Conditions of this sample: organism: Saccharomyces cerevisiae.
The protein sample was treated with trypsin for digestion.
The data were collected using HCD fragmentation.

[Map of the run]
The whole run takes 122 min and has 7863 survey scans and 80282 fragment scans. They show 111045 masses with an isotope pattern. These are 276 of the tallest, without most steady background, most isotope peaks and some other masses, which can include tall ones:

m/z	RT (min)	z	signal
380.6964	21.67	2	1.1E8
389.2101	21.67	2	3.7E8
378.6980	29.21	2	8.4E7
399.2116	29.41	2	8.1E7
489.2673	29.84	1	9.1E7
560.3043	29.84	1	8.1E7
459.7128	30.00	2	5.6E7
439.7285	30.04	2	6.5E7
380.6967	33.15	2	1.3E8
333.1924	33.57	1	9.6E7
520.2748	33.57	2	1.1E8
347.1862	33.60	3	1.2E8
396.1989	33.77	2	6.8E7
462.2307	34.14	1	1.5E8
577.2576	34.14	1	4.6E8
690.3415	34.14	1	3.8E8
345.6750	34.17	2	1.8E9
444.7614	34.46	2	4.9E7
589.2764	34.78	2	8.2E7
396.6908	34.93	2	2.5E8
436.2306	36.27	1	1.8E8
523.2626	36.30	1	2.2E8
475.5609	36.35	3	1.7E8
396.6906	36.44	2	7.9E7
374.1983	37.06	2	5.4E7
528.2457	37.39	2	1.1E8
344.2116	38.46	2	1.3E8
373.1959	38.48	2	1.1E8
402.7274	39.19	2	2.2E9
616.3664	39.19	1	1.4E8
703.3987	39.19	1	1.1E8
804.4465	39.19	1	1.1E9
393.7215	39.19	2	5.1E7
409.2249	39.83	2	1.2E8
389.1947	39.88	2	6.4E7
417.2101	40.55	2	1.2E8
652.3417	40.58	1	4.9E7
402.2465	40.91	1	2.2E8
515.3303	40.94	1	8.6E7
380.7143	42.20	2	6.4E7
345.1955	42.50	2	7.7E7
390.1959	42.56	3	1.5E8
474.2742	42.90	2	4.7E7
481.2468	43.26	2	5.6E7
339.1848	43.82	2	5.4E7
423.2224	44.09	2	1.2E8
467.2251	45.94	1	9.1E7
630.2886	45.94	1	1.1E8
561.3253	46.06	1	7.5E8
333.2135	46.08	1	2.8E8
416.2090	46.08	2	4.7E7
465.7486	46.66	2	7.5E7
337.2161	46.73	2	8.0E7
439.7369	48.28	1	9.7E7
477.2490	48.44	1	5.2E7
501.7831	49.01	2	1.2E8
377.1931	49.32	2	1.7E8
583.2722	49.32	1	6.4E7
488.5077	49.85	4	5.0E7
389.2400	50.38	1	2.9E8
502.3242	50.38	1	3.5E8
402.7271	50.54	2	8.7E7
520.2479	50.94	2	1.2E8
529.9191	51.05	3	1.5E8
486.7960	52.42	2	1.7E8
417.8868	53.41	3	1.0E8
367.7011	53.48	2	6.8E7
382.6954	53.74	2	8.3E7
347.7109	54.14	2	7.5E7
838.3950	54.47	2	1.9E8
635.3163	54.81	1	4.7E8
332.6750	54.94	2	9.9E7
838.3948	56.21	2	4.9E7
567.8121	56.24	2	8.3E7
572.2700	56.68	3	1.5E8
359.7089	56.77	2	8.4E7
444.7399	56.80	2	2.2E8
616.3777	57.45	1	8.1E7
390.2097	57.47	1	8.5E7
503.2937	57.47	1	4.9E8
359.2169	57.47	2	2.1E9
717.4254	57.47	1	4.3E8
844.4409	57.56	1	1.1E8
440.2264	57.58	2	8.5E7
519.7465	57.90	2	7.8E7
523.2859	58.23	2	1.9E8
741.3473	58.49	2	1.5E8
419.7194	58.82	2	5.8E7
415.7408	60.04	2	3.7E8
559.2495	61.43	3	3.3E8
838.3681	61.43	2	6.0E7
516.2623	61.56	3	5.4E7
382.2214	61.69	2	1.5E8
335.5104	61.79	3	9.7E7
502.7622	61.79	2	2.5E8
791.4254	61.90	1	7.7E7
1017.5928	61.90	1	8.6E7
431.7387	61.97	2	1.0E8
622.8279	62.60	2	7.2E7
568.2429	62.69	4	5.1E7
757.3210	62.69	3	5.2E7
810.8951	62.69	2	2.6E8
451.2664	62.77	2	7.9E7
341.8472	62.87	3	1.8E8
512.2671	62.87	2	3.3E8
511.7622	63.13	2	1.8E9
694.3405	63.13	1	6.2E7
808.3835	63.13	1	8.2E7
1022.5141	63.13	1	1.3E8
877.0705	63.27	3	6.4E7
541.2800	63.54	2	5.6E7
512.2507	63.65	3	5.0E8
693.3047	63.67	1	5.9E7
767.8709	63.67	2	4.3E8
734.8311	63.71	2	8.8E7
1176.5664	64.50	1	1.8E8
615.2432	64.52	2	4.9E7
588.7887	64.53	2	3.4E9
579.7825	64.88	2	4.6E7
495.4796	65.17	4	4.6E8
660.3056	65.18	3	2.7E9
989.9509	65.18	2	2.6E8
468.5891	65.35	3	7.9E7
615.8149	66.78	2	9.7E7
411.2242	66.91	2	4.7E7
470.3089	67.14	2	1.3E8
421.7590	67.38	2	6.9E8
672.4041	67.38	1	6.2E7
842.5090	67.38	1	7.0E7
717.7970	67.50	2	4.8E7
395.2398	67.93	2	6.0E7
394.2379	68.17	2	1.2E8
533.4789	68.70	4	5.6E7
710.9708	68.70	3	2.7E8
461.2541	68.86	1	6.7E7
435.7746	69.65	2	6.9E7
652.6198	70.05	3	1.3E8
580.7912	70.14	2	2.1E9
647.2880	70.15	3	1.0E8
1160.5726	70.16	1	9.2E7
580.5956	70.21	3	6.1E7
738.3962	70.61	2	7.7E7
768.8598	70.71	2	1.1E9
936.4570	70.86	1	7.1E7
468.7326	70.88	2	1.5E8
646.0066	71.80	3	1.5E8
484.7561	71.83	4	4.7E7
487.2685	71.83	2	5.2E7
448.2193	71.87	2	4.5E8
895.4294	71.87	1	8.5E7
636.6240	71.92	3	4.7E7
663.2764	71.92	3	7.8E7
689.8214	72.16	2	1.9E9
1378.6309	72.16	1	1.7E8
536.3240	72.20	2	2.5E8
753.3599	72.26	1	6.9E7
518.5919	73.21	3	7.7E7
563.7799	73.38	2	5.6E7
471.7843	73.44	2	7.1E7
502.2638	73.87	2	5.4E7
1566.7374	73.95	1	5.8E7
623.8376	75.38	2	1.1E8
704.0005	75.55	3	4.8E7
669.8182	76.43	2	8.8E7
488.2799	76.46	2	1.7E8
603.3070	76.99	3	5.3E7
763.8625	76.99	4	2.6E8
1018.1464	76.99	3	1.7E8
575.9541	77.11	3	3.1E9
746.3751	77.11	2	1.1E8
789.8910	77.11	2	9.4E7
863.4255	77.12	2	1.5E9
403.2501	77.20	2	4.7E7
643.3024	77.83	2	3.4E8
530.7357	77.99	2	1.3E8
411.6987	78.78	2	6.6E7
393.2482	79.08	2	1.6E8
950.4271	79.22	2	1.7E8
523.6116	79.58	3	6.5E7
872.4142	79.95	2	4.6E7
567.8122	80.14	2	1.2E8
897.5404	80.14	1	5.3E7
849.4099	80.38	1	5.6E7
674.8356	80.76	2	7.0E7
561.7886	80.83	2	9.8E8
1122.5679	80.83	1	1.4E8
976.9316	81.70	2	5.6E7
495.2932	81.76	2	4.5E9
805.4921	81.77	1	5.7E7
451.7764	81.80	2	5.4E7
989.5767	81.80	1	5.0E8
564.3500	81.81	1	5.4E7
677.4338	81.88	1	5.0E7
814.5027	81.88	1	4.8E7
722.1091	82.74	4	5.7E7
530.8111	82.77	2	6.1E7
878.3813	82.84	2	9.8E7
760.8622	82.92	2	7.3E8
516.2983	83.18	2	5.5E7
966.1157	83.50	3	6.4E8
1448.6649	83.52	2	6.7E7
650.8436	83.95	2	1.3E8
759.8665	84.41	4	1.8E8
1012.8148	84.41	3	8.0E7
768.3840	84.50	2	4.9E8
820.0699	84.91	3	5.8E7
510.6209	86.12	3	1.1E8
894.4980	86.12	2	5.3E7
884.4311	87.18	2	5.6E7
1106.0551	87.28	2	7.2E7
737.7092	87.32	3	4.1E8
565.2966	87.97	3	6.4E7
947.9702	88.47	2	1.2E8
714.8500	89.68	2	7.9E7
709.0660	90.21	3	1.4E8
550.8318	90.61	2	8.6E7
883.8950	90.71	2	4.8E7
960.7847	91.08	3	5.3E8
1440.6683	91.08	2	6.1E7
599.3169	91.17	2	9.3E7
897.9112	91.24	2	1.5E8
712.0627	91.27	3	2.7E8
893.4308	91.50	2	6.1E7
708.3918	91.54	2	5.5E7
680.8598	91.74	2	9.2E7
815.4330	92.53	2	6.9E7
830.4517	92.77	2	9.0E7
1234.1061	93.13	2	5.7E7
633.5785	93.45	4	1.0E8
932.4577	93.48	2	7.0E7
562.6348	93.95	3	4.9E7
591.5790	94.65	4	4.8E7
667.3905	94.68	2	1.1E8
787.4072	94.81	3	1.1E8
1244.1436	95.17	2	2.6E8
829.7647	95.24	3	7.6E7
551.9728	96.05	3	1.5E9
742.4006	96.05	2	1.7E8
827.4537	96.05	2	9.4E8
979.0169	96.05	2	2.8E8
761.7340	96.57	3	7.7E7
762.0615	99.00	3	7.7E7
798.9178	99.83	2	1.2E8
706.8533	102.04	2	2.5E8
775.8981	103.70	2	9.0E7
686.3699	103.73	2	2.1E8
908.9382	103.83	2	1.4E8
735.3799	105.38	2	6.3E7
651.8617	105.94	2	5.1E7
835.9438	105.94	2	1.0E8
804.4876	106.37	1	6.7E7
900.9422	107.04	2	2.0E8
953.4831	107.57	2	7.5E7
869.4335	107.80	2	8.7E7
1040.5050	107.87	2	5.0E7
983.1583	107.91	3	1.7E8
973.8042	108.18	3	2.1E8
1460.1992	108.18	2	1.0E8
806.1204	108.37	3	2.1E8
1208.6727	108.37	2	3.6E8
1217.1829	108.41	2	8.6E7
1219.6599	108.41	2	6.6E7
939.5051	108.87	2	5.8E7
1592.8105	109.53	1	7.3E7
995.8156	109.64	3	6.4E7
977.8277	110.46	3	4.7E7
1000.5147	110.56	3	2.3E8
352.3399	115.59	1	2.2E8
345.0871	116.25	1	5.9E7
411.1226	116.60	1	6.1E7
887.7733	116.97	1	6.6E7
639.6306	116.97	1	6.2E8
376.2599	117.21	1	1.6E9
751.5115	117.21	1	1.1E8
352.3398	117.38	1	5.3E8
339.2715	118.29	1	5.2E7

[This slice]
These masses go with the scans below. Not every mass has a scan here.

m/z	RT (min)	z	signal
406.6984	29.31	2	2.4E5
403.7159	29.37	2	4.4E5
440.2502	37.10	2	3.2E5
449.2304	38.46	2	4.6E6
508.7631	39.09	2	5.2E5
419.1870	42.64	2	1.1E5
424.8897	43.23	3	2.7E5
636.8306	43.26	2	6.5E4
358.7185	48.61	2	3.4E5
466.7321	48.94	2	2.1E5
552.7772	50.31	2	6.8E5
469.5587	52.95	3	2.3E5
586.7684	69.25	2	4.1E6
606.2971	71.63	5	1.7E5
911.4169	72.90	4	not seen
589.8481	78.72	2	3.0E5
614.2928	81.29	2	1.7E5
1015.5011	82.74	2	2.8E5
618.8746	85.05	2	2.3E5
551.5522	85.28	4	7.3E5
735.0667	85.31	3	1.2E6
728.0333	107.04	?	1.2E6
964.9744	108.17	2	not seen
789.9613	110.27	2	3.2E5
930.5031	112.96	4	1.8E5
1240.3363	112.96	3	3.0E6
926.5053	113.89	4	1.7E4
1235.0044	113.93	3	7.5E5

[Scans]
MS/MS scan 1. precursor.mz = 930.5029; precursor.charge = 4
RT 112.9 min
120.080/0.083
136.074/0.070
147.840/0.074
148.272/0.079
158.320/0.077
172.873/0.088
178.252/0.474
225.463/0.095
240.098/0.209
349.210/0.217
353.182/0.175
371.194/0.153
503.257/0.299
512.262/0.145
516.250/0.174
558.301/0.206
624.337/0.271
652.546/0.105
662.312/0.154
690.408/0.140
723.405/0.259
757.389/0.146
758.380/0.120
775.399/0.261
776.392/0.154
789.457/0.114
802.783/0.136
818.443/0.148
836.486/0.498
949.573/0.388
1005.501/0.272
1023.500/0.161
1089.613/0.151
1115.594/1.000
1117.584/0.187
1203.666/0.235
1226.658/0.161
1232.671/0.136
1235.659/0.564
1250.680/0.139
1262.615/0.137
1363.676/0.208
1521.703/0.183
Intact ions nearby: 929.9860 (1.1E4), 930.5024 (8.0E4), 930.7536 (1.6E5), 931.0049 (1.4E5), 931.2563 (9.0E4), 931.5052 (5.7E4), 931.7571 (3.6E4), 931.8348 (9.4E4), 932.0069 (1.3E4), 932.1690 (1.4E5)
Candidate: EQIYQIFTLLPPTTQVVLLSATM[Oxidation]PNDVLEVTTK
Posterior probability: 90%
Other possibilities: none in contention
Ions assigned:
- 1115.594: y10
- 1235.659: y23^2
- 1005.501: b8-H2O
- 624.337: internal PPTTQV
- 775.399: b6
- 1203.666: y23-CH4SO^2
- 349.210: y3
- 240.098: b2-H2O
- 1363.676: y12
- 558.301: y10^2
- 353.182: b3-H2O
- 516.250: b4-H2O
- 1226.658: y23-H2O^2
- 1023.500: b8
- 662.312: b5
- 371.194: b3
- 757.389: b6-H2O
- 690.408: y6
- 1262.615: y11
- 1232.671: b10-NH3
- 758.380: b6-NH3
- 789.457: y7
- 120.080: F immonium
- 136.074: Y immonium

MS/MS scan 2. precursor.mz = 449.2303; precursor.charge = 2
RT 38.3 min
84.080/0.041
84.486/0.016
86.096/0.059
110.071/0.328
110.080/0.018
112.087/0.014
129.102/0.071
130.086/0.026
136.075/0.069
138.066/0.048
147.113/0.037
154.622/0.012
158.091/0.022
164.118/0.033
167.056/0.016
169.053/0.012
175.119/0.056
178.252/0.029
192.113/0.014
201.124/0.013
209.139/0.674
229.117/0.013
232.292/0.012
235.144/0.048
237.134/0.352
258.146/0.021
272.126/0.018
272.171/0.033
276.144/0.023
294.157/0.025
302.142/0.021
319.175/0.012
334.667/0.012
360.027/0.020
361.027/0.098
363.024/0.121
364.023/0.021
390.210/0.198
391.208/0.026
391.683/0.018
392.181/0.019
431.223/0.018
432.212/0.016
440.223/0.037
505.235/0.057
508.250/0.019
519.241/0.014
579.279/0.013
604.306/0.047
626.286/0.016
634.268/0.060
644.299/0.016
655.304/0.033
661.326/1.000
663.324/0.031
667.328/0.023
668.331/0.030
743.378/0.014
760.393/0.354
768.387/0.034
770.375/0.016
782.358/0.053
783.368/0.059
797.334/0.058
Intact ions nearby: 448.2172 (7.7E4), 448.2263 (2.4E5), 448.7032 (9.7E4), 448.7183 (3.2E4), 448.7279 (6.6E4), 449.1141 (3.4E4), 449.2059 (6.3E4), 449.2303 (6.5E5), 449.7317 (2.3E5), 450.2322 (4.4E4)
Candidate: HVGVDASGR
Posterior probability: 99%
Other possibilities: none in contention
Ions assigned:
- 661.326: y7
- 209.139: a2
- 760.393: y8
- 237.134: b2
- 110.071: H immonium
- 390.210: y4
- 505.235: y5
- 175.119: y1
- 604.306: y6
- 440.223: parent-H2O^2
- 294.157: b3
- 276.144: b3-H2O
- 158.091: y1-NH3
- 302.142: y3-NH3
- 508.250: b5
- 272.126: internal GVD
- 644.299: y7-NH3
- 743.378: y8-NH3
- 112.087: R-NH3 immonium
- 319.175: y3

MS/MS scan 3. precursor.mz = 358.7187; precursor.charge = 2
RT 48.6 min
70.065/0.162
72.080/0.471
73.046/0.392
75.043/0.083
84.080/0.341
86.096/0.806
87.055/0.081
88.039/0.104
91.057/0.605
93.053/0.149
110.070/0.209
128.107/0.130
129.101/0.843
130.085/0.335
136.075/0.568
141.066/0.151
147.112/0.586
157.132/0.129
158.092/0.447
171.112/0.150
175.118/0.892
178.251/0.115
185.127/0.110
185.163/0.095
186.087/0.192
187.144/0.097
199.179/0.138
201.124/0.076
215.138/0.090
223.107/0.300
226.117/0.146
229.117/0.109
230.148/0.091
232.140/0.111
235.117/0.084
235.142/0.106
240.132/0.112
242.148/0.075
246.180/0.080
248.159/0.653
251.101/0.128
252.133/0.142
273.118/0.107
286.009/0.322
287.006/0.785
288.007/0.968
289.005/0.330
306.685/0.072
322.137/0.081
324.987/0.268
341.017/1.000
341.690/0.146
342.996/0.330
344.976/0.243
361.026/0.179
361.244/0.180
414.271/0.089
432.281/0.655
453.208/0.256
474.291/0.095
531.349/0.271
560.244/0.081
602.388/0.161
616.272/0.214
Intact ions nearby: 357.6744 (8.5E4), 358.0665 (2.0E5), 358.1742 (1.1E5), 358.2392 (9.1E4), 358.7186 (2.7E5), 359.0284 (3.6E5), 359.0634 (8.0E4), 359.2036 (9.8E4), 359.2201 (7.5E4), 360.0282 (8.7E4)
Candidate: NAVALTK
Posterior probability: 99%
Other possibilities: none in contention
Ions assigned:
- 129.101: y1-H2O
- 86.096: L/I immonium
- 432.281: y4
- 248.159: y2
- 147.112: y1
- 72.080: V immonium
- 158.092: a2
- 84.080: K-NH3 immonium
- 130.085: y1-NH3
- 531.349: y5
- 186.087: b2
- 361.244: y3
- 602.388: y6
- 230.148: y2-H2O
- 414.271: y4-H2O
- 87.055: a1
- 242.148: internal AVA

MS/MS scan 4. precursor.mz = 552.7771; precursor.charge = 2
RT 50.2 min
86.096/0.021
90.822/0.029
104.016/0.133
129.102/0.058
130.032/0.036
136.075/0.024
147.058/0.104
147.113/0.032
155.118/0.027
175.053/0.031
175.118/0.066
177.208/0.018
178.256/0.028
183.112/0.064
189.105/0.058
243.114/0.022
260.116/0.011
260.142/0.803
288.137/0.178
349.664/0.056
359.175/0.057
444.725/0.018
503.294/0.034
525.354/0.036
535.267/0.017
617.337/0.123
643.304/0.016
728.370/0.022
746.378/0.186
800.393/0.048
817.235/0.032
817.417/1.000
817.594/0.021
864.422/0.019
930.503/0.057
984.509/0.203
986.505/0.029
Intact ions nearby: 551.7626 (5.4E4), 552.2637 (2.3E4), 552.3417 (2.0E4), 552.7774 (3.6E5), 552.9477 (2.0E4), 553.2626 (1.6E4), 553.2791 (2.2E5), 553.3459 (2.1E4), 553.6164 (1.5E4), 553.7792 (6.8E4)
Candidate: C[+71.0371]IAENTQVR
Posterior probability: 90%
Other possibilities: none in contention
Ions assigned:
- 817.417: y7
- 260.142: a2
- 746.378: y6
- 288.137: b2
- 617.337: y5
- 147.058: a1
- 175.118: y1
- 930.503: y8
- 359.175: b3
- 800.393: y7-NH3
- 503.294: y4
- 728.370: y6-H2O
- 86.096: L/I immonium

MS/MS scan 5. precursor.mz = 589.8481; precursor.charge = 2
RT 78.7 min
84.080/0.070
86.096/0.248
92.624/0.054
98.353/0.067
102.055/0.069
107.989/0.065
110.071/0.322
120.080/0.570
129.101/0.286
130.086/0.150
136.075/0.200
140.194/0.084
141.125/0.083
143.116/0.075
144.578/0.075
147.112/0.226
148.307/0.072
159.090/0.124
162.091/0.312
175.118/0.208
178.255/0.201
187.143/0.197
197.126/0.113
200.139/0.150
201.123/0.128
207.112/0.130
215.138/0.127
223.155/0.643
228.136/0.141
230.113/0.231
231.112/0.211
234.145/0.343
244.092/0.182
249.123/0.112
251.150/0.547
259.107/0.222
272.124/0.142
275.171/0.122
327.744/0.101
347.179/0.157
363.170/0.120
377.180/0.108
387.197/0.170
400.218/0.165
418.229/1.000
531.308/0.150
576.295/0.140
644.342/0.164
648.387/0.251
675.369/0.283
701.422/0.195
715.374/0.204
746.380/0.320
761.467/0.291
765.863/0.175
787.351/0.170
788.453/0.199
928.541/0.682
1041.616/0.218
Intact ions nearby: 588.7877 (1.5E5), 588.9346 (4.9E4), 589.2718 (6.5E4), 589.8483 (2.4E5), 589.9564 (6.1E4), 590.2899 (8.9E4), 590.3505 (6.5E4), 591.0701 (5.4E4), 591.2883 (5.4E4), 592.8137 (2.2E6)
Candidate: HINLGLLPSSK
Posterior probability: 99%
Other possibilities: none in contention
Ions assigned:
- 418.229: y4
- 928.541: y9
- 223.155: a2
- 251.150: b2
- 234.145: y2
- 110.071: H immonium
- 761.467: b7
- 129.101: y1-H2O
- 648.387: b6
- 86.096: L/I immonium
- 147.112: y1
- 1041.616: y10
- 701.422: y7
- 400.218: y4-H2O
- 347.179: b3-H2O
- 200.139: internal IN-CO
- 130.086: y1-NH3
- 531.308: y5
- 272.124: internal PSS
- 228.136: internal IN
- 84.080: K-NH3 immonium

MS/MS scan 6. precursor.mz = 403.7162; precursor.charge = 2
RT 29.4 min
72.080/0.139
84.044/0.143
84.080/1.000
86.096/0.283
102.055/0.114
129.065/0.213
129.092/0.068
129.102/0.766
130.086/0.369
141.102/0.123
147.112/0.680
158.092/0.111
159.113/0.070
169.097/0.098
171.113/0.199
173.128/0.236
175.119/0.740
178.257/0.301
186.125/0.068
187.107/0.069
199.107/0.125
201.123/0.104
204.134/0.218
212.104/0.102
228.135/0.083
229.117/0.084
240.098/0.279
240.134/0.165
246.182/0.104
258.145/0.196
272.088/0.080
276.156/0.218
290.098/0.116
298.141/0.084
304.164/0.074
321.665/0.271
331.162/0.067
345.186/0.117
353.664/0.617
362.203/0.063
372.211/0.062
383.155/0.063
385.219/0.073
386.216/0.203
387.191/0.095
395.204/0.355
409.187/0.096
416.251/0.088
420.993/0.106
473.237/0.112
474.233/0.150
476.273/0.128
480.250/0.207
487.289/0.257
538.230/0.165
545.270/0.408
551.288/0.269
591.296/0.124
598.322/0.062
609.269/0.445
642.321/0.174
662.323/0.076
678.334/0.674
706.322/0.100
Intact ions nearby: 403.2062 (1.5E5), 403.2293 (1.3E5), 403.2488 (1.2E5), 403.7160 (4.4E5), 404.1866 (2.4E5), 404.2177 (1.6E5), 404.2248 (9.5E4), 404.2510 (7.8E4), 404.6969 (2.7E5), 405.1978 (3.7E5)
Candidate: KSDSLEK
Posterior probability: 98%
Other possibilities: none in contention
Ions assigned:
- 84.080: K-NH3 immonium
- 129.102: y1-H2O
- 147.112: y1
- 678.334: y6
- 130.086: y1-NH3
- 395.204: parent-NH3^2
- 86.096: L/I immonium
- 276.156: y2
- 258.145: y2-H2O
- 84.044: E-H2O immonium
- 476.273: y4
- 199.107: b2-NH3
- 591.296: y5
- 290.098: internal SDS
- 102.055: E immonium
- 272.088: internal SDS-H2O
- 331.162: b3
- 372.211: y3-NH3

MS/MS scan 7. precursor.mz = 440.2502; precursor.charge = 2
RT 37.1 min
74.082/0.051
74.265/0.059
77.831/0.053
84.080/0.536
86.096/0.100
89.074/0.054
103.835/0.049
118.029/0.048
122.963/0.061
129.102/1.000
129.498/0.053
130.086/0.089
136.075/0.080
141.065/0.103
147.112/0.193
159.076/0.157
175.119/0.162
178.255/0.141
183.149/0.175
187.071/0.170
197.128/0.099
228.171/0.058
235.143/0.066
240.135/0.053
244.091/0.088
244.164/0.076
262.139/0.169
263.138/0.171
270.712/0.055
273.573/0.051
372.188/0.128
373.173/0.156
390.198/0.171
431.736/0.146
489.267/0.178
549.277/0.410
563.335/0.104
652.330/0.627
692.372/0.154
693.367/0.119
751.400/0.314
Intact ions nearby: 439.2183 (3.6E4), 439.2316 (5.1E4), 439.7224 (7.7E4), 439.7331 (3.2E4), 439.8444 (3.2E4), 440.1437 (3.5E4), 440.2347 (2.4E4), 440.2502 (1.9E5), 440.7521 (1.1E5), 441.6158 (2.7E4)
Candidate: KVYVQDK
Posterior probability: 99%
Other possibilities: none in contention
Ions assigned:
- 129.102: y1-H2O
- 652.330: y5
- 84.080: K-NH3 immonium
- 751.400: y6
- 147.112: y1
- 489.267: y4
- 390.198: y3
- 262.139: y2
- 373.173: y3-NH3
- 431.736: parent-NH3^2
- 372.188: y3-H2O
- 130.086: y1-NH3
- 136.075: Y immonium
- 228.171: b2

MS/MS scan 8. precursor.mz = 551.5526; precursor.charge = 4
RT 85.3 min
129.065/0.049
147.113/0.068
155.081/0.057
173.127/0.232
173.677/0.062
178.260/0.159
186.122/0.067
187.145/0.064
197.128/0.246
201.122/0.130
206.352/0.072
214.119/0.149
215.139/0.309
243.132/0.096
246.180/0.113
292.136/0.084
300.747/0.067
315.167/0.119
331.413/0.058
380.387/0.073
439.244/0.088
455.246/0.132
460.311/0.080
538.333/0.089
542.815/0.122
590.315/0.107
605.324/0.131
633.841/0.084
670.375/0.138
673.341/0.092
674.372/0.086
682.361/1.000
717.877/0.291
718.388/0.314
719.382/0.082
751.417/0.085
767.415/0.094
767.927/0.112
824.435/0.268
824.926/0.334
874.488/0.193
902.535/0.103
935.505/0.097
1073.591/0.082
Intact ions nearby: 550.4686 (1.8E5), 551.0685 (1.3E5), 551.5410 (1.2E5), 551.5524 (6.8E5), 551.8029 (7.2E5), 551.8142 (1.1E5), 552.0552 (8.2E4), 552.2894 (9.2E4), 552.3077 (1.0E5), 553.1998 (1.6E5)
Candidate: EIITVNVAPGHHFNDVITVK
Posterior probability: 99%
Other possibilities: none in contention
Ions assigned:
- 682.361: y12^2
- 215.139: a2
- 717.877: y13^2
- 824.435: y15^2
- 173.127: internal TV-CO
- 214.119: internal VN
- 670.375: b6
- 455.246: y12^3
- 605.324: y10^2
- 201.122: internal TV
- 315.167: internal TVN
- 246.180: y2
- 935.505: y8
- 243.132: b2
- 767.415: y14^2
- 673.341: y12-H2O^2
- 538.333: b5-H2O
- 633.841: y11^2
- 460.311: y4
- 147.113: y1
- 186.122: internal VN-CO
- 155.081: internal PG

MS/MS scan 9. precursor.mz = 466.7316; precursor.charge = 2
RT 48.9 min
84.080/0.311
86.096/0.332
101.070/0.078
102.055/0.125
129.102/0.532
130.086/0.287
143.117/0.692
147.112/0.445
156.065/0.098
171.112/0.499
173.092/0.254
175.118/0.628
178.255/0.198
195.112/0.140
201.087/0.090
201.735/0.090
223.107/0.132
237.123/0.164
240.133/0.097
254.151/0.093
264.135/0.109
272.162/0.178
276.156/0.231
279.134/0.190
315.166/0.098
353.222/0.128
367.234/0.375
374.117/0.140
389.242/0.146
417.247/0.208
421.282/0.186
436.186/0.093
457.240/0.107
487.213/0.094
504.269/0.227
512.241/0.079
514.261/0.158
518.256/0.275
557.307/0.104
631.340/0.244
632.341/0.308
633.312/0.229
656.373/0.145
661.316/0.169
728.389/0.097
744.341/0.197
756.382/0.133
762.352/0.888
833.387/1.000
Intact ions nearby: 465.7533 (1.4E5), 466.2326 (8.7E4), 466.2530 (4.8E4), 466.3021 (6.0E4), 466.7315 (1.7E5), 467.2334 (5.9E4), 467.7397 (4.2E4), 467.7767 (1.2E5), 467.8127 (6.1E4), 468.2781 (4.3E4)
Candidate: VAEEDIEK
Posterior probability: 99%
Other possibilities: none in contention
Ions assigned:
- 833.387: y7
- 762.352: y6
- 143.117: a2
- 129.102: y1-H2O
- 171.112: b2
- 147.112: y1
- 86.096: L/I immonium
- 84.080: K-NH3 immonium
- 130.086: y1-NH3
- 173.092: internal AE-CO
- 276.156: y2
- 633.312: y5
- 504.269: y4
- 744.341: y6-H2O
- 272.162: a3
- 389.242: y3
- 374.117: internal EED
- 102.055: E immonium
- 201.087: internal AE

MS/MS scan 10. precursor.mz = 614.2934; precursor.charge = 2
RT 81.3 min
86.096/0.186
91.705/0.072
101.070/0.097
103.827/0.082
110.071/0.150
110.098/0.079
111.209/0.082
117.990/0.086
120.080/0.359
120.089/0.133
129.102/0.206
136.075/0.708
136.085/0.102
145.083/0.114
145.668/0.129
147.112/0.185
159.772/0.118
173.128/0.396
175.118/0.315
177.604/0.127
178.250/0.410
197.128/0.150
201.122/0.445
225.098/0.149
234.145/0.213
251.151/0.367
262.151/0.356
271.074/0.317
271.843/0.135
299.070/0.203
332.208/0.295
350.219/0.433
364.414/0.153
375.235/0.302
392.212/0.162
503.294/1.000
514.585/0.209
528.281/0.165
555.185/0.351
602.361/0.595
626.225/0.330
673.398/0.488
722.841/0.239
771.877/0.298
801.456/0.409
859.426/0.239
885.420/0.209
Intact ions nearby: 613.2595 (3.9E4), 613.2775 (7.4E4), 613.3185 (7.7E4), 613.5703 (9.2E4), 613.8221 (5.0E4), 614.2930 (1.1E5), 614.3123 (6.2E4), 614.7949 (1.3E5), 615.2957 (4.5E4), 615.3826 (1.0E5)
Candidate: C[+47.9847]FQQAVQLSR
Posterior probability: 40%
Other possibilities: none in contention
Ions assigned:
- 503.294: y4
- 602.361: y5
- 673.398: y6
- 201.122: internal LS
- 801.456: y7
- 173.128: internal LS-CO
- 120.080: F immonium
- 262.151: y2
- 555.185: b4
- 626.225: b5
- 271.074: a2
- 175.118: y1
- 375.235: y3
- 299.070: b2
- 86.096: L/I immonium
- 101.070: Q immonium

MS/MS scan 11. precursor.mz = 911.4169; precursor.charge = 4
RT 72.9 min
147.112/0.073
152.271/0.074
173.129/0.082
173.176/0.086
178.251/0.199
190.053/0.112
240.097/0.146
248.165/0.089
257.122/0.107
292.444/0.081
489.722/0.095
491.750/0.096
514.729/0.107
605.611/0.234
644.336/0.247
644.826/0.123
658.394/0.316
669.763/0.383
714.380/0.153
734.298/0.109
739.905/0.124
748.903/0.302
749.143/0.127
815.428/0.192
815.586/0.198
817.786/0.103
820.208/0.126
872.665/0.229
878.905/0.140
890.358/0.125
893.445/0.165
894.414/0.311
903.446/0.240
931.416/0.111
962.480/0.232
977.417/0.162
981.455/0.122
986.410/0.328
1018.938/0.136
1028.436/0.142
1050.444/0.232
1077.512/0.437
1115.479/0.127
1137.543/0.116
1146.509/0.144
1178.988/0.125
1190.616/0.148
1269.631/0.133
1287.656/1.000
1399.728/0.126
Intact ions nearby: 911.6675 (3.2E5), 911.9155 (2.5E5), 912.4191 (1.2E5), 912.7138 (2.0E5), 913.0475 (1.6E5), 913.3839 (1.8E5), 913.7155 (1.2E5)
Candidate: SLGNHVM[Oxidation]GM[Oxidation]IEDDHSTSQQQQPLDFTSEHTLK
Posterior probability: 90%
Other possibilities: none in contention
Ions assigned:
- 1287.656: y11
- 1077.512: y9
- 986.410: b18^2
- 644.336: y11^2
- 962.480: y8
- 1050.444: b19^2
- 815.428: y7
- 977.417: b18-H2O^2
- 714.380: y6
- 1190.616: y10
- 1269.631: y11-H2O
- 1137.543: b11-CH4SO
- 173.129: a2
- 147.112: y1

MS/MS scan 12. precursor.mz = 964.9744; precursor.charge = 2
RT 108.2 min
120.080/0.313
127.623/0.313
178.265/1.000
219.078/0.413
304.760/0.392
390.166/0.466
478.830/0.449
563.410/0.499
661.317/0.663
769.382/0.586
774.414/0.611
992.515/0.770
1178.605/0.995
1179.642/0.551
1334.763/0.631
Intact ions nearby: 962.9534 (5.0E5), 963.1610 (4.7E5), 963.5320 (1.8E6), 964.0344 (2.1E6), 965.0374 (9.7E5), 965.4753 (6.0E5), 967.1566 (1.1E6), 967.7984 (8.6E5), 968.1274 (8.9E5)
Candidate: SMASAFGVSVAFLDNDLGK
Posterior probability: 90%
Other possibilities: none in contention
Ions assigned:
- 1178.605: y11
- 992.515: y9
- 661.317: y6
- 774.414: y7
- 219.078: b2
- 120.080: F immonium

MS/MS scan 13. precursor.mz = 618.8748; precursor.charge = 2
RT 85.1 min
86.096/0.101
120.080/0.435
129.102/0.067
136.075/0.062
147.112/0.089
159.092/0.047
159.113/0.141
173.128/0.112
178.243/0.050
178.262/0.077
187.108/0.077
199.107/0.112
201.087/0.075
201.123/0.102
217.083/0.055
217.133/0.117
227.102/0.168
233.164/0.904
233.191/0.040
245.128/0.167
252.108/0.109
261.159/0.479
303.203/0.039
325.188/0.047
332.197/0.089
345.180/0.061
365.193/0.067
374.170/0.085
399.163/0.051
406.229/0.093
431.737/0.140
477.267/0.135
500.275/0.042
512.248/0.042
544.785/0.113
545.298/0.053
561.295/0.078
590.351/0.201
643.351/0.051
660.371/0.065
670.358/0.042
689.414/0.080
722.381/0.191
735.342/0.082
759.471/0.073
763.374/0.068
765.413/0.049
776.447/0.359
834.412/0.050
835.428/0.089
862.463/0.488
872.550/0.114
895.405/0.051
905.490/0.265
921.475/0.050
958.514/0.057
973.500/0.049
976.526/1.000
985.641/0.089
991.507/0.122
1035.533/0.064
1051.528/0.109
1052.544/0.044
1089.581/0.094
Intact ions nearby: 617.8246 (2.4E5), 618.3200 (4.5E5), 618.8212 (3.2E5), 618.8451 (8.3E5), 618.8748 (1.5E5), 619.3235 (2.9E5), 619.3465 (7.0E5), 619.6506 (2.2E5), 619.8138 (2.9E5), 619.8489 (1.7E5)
Candidate: NHILSASLLIR
Posterior probability: 25%
Other possibilities: none in contention
Ions assigned:
- 872.550: y8
- 252.108: b2
- 86.096: L/I immonium
- 985.641: y9
- 759.471: y7
- 365.193: b3

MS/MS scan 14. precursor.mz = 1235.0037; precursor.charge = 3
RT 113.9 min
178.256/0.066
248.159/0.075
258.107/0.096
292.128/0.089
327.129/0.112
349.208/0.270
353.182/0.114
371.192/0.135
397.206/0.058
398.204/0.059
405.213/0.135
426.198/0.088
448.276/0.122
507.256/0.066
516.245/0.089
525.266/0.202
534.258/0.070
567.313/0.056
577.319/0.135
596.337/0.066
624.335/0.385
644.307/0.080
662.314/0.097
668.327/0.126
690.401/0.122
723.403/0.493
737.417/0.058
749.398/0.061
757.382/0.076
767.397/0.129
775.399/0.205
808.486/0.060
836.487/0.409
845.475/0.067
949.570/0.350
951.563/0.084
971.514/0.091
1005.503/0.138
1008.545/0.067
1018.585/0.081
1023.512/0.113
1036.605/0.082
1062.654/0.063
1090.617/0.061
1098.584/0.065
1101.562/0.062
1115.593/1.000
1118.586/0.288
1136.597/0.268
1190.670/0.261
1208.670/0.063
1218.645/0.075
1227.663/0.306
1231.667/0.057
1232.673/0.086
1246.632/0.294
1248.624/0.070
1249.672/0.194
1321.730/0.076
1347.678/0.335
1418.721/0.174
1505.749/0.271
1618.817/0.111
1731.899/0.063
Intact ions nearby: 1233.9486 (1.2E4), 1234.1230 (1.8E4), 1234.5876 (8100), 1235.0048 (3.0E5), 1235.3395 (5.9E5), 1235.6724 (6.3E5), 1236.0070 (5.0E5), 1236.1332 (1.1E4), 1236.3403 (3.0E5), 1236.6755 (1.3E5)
Against scan 1, this peptide measures about 15.99 Da lighter. The peaks in common include that scan's b3, b5, b6, b8, y3, y6 and y10. Moved by the same mass, divided by the ion's charge: scan 1's y11 to 1246.632, y12 to 1347.678, y23^2 to 1227.663.
Candidate: EQIYQIFTLLPPTTQVVLLSATMPNDVLEVTTK
Posterior probability: 99%
Other possibilities: none in contention
Ions assigned:
- 1115.593: y10
- 624.335: internal PPTTQV
- 1347.678: y12
- 1227.663: y23^2
- 1246.632: y11
- 1118.586: b9-H2O
- 1505.749: y14
- 349.208: y3
- 1136.597: b9
- 775.399: b6
- 525.266: internal PPTTQ
- 1249.672: b10
- 1418.721: y13
- 1005.503: b8-H2O
- 405.213: internal QIY
- 371.192: b3
- 577.319: y5
- 668.327: internal PNDVLE
- 690.401: y6
- 448.276: y4
- 353.182: b3-H2O
- 1023.512: b8
- 327.129: internal PND
- 662.314: b5
- 258.107: b2
- 516.245: b4-H2O
- 292.128: internal YQ
- 426.198: internal PNDV
- 1232.673: b10-H2O M+1
- 644.307: b5-H2O
- 757.382: b6-H2O
- 1218.645: y23-H2O^2
- 248.159: y2
- 534.258: b4
- 397.206: internal PPTT
- 1231.667: b10-H2O

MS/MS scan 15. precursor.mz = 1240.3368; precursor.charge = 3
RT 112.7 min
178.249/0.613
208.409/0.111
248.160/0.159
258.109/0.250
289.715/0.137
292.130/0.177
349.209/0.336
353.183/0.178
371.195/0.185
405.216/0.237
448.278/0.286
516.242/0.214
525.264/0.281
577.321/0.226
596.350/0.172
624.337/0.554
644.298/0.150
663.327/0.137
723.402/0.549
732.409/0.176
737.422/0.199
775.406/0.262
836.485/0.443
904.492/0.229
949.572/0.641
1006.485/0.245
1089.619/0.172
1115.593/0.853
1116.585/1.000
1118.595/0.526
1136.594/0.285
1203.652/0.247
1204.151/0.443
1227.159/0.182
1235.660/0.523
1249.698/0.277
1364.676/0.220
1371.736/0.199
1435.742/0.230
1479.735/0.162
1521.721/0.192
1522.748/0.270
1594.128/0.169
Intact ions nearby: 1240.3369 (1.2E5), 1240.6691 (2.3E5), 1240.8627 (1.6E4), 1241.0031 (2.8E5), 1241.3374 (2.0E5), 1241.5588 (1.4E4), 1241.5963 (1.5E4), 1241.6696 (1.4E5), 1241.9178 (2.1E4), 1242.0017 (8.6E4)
Same neutral mass as scan 1, in a different charge state and at about the same time. Shared peaks include that scan's b3, b6, y3, y10 and y23^2.
Candidate: EQIYQIFTLLPPTTQVVLLSATM[Oxidation]PNDVLEVTTK
Posterior probability: 90%
Other possibilities: none in contention
Ions assigned:
- 1115.593: y10
- 624.337: internal PPTTQV
- 1118.595: b9-H2O
- 1235.660: y23^2
- 349.209: y3
- 448.278: y4
- 1136.594: b9
- 525.264: internal PPTTQ
- 1249.698: b10
- 775.406: b6
- 258.109: b2
- 1006.485: b8-NH3
- 405.216: internal QIY
- 904.492: y8
- 577.321: y5
- 516.242: b4-H2O
- 371.195: b3
- 1227.159: y23-NH3^2
- 353.183: b3-H2O
- 292.130: internal YQ
- 248.160: y2
- 644.298: b5-H2O

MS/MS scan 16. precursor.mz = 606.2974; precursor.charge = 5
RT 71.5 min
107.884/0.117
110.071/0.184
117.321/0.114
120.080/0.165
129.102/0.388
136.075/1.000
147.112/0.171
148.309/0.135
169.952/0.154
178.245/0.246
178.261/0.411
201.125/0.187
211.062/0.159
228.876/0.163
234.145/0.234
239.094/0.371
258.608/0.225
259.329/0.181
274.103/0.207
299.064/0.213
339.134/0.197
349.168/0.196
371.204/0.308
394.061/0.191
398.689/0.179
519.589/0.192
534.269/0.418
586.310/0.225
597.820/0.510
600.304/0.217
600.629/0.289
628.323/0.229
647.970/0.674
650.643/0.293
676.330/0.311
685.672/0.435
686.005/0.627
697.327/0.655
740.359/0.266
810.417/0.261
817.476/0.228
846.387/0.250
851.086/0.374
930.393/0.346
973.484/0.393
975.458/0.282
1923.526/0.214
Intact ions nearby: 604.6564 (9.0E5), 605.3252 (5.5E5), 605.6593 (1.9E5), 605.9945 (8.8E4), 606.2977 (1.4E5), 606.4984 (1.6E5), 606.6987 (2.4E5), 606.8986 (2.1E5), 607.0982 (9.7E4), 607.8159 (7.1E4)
Candidate: TM[Oxidation]TKPFVEKPVDGEDHNIYIYYHSK
Posterior probability: 90%
Other possibilities: none in contention
Ions assigned:
- 136.075: Y immonium
- 647.970: b17^3
- 697.327: y5
- 686.005: b18^3 M+1
- 685.672: b18^3
- 534.269: y4
- 973.484: y7
- 129.102: y1-H2O
- 371.204: y3
- 650.643: y16^3
- 975.458: y16^2
- 810.417: y6
- 234.145: y2
- 349.168: y5^2
- 110.071: H immonium
- 147.112: y1
- 120.080: F immonium

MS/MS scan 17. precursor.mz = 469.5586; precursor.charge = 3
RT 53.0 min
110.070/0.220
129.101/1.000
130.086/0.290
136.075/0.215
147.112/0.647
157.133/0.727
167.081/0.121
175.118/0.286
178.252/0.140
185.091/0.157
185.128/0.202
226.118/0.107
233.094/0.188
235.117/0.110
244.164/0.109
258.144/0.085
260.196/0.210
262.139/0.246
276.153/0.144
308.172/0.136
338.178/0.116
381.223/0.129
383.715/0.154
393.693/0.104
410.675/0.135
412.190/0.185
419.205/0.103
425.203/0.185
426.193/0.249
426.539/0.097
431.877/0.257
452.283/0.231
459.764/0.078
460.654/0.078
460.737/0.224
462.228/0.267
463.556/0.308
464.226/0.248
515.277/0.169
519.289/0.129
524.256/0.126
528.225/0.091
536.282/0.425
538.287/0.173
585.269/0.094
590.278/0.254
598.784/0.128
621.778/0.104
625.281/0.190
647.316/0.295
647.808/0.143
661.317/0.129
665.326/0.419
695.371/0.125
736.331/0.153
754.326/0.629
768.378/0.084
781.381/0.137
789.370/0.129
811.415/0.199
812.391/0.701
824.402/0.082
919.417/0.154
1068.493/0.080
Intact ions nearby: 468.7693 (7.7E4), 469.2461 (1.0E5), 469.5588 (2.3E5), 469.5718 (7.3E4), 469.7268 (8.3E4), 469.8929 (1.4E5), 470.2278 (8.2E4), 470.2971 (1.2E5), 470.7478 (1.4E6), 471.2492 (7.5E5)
Candidate: EMVKDEHIYDK
Posterior probability: 99%
Other possibilities: none in contention
Ions assigned:
- 129.101: y1-H2O
- 147.112: y1
- 463.556: parent-H2O^3
- 130.086: y1-NH3
- 426.193: b7-H2O^2
- 262.139: y2
- 110.070: H immonium
- 136.075: Y immonium
- 233.094: a2
- 425.203: y3
- 538.287: y4
- 919.417: y7
- 524.256: y8^2
- 338.178: y5^2
- 393.693: y6-H2O^2
- 621.778: b10-H2O^2
- 585.269: b5-H2O

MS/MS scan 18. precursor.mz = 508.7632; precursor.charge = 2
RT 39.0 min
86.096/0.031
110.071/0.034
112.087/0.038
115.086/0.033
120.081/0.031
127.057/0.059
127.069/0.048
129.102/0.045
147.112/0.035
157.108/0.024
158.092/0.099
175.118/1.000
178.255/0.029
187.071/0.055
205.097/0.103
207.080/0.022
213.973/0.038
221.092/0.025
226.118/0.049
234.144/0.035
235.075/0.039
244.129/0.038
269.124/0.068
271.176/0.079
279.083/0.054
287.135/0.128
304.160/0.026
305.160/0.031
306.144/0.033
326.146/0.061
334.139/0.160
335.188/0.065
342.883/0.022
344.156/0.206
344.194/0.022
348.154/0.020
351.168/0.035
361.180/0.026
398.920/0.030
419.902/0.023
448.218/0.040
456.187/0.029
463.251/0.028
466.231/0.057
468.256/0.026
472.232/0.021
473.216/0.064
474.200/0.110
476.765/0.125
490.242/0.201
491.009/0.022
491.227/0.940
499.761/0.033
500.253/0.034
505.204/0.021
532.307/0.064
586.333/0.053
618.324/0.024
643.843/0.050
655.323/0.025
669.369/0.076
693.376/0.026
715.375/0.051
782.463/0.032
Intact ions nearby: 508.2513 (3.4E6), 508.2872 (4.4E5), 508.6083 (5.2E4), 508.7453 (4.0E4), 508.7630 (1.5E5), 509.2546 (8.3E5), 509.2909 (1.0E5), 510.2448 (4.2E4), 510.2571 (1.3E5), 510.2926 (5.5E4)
Candidate: M[Oxidation]SLHAVQSK
Posterior probability: 90%
Other possibilities: none in contention
Ions assigned:
- 476.765: parent-CH4SO^2
- 669.369: y6
- 335.188: y6^2
- 532.307: y5
- 129.102: y1-H2O
- 235.075: b2
- 147.112: y1
- 234.144: y2
- 500.253: parent-NH3^2
- 110.071: H immonium
- 499.761: parent-H2O^2
- 86.096: L/I immonium
- 655.323: b6
- 207.080: a2
- 344.194: y3-H2O
- 348.154: b3

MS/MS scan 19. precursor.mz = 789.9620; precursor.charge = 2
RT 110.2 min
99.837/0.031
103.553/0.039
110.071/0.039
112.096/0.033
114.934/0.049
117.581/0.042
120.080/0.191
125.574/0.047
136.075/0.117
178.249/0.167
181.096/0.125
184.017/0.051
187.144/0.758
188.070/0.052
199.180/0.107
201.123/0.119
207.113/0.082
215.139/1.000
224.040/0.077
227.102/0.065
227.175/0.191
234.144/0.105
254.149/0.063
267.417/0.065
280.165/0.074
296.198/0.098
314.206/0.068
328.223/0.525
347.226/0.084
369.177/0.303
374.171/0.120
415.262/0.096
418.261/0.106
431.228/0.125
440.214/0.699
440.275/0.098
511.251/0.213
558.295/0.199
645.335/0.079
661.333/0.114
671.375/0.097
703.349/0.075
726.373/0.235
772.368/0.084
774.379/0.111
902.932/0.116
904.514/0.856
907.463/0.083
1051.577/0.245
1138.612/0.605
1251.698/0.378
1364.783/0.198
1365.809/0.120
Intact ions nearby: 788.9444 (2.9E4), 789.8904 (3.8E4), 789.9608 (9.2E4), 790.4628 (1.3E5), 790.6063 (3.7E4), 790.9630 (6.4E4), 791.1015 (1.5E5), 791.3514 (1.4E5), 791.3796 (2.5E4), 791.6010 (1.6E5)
Candidate: TIILSFPFELAISK
Posterior probability: 99%
Other possibilities: none in contention
Ions assigned:
- 215.139: b2
- 904.514: y8
- 187.144: a2
- 1138.612: y10
- 328.223: b3
- 1251.698: y11
- 1051.577: y9
- 558.295: internal PFELA
- 1364.783: y12
- 120.080: F immonium
- 227.175: internal II
- 374.171: internal PFE
- 201.123: internal LS
- 199.180: internal II-CO
- 418.261: y4
- 234.144: y2
- 296.198: internal ILS-H2O
- 671.375: internal PFELAI
- 347.226: y3
- 314.206: internal ILS

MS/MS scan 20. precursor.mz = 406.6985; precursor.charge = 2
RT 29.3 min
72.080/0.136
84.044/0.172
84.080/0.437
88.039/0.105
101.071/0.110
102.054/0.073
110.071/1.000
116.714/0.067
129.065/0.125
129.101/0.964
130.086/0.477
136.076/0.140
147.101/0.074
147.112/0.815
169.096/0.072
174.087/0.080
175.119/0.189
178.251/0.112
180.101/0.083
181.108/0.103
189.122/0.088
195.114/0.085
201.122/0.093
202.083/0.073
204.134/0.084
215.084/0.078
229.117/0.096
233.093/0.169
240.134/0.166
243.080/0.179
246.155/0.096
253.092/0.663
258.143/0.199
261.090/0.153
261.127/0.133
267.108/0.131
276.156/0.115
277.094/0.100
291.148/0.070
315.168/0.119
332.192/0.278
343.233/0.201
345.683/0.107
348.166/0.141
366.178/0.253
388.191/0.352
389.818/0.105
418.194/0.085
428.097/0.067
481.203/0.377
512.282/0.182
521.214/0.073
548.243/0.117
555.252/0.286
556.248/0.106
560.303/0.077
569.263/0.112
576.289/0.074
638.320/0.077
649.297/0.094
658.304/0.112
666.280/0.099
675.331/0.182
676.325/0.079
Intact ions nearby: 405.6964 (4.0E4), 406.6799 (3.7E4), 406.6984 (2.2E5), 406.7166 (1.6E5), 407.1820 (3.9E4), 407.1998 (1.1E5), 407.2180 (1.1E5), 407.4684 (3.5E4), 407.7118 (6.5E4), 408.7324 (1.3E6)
Candidate: HDIDGQK
Posterior probability: 98%
Other possibilities: none in contention
Ions assigned:
- 110.071: H immonium
- 129.101: y1-H2O
- 147.112: y1
- 253.092: b2
- 130.086: y1-NH3
- 84.080: K-NH3 immonium
- 481.203: b4
- 332.192: y3
- 366.178: b3
- 258.143: y2-NH3
- 675.331: y6
- 84.044: Q-NH3 immonium
- 348.166: b3-H2O
- 315.168: y3-NH3
- 658.304: y6-NH3
- 101.071: Q immonium
- 88.039: D immonium
- 666.280: b6
- 229.117: internal DI
- 201.122: internal DI-CO
- 560.303: y5

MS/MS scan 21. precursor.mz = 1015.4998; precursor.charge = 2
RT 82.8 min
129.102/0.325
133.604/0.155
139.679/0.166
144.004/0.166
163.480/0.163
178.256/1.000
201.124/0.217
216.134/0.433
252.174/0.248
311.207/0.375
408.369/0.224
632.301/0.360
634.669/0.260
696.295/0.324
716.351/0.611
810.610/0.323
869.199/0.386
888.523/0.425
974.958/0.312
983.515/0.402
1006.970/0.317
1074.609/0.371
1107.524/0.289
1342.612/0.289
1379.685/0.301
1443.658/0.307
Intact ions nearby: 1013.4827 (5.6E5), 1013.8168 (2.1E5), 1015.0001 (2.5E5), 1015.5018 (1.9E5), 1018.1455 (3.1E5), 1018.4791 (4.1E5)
Candidate: SKLEQTFGSELLNSM[Oxidation]SNK with an M+1 precursor
Posterior probability: 90%
Other possibilities: none in contention
Ions assigned:
- 216.134: b2
- 311.207: b3-H2O
- 129.102: y1-H2O
- 696.295: y6
- 1443.658: y13
- 1342.612: y12
- 1107.524: b10

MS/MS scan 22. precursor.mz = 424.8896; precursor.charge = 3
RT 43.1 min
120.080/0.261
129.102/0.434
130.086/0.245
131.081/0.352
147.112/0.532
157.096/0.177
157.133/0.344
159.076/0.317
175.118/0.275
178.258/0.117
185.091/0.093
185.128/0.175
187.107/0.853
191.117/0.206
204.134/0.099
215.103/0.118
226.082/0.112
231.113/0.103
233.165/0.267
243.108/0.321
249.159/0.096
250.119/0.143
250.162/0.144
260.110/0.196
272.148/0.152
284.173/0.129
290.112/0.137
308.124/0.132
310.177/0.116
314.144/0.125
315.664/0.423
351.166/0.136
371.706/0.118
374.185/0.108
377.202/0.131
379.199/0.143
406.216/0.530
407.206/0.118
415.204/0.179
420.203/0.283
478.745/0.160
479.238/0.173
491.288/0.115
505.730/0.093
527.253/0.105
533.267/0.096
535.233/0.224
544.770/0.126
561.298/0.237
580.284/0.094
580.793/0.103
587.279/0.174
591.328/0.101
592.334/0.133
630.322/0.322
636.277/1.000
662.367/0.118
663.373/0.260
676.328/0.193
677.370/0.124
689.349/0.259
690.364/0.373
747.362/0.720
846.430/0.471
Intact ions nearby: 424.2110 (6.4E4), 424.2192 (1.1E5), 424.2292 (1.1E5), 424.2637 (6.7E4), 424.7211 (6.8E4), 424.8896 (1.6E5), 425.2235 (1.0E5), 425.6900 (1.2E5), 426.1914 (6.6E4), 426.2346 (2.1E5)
Candidate: LANQVADEKER
Posterior probability: 99%
Other possibilities: none in contention
Ions assigned:
- 747.362: y6
- 846.430: y7
- 157.133: a2
- 175.118: y1
- 561.298: y4
- 676.328: y5
- 415.204: y7-NH3^2
- 185.128: b2
- 479.238: y8-NH3^2
- 478.745: y8-H2O^2
- 272.148: y4-H2O^2
- 544.770: y9^2
- 314.144: internal ANQ
- 374.185: y6^2
- 580.284: y10^2

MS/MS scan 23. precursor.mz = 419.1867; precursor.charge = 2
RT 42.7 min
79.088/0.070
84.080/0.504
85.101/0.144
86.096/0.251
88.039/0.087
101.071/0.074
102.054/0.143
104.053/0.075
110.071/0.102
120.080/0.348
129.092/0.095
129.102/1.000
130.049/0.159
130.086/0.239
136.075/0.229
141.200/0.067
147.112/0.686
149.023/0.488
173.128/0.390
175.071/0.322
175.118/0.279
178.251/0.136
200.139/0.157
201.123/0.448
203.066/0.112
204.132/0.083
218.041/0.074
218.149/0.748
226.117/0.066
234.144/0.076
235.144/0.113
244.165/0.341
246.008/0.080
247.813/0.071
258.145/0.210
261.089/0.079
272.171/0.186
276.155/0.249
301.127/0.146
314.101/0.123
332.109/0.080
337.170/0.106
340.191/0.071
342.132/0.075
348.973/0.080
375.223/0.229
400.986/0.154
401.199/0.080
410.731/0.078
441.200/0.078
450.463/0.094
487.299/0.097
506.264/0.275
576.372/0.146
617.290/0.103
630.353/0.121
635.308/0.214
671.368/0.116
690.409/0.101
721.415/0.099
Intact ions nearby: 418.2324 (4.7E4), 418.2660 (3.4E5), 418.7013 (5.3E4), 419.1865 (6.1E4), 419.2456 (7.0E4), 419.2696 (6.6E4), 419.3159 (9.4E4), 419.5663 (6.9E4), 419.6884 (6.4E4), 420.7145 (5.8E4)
Candidate: DSEMVEK
Posterior probability: 99%
Other possibilities: none in contention
Ions assigned:
- 129.102: y1-H2O
- 147.112: y1
- 84.080: K-NH3 immonium
- 175.071: a2
- 506.264: y4
- 276.155: y2
- 130.086: y1-NH3
- 375.223: y3
- 635.308: y5
- 258.145: y2-H2O
- 102.054: E immonium
- 314.101: b3-H2O
- 203.066: b2
- 617.290: y5-H2O
- 88.039: a1
- 332.109: b3
- 104.053: M immonium

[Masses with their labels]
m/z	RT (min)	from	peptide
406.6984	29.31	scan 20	HDIDGQK
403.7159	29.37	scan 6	KSDSLEK
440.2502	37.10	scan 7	KVYVQDK
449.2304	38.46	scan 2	HVGVDASGR
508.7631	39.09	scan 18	M[Oxidation]SLHAVQSK
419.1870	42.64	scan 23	DSEMVEK
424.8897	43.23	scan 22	LANQVADEKER
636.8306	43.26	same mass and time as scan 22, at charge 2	LANQVADEKER
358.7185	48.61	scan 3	NAVALTK
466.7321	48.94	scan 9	VAEEDIEK
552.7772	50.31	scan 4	C[+71.0371]IAENTQVR
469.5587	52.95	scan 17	EMVKDEHIYDK
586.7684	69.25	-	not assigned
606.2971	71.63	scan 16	TM[Oxidation]TKPFVEKPVDGEDHNIYIYYHSK
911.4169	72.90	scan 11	SLGNHVM[Oxidation]GM[Oxidation]IEDDHSTSQQQQPLDFTSEHTLK
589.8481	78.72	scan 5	HINLGLLPSSK
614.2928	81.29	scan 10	C[+47.9847]FQQAVQLSR (only a guess)
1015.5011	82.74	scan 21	SKLEQTFGSELLNSM[Oxidation]SNK with an M+1 precursor
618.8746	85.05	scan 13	NHILSASLLIR (only a guess)
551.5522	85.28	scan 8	EIITVNVAPGHHFNDVITVK
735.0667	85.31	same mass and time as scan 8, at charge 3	EIITVNVAPGHHFNDVITVK
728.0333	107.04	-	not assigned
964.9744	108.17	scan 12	SMASAFGVSVAFLDNDLGK
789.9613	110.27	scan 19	TIILSFPFELAISK
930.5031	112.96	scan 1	EQIYQIFTLLPPTTQVVLLSATM[Oxidation]PNDVLEVTTK
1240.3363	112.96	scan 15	EQIYQIFTLLPPTTQVVLLSATM[Oxidation]PNDVLEVTTK
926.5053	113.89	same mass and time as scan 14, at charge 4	EQIYQIFTLLPPTTQVVLLSATMPNDVLEVTTK
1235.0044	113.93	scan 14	EQIYQIFTLLPPTTQVVLLSATMPNDVLEVTTK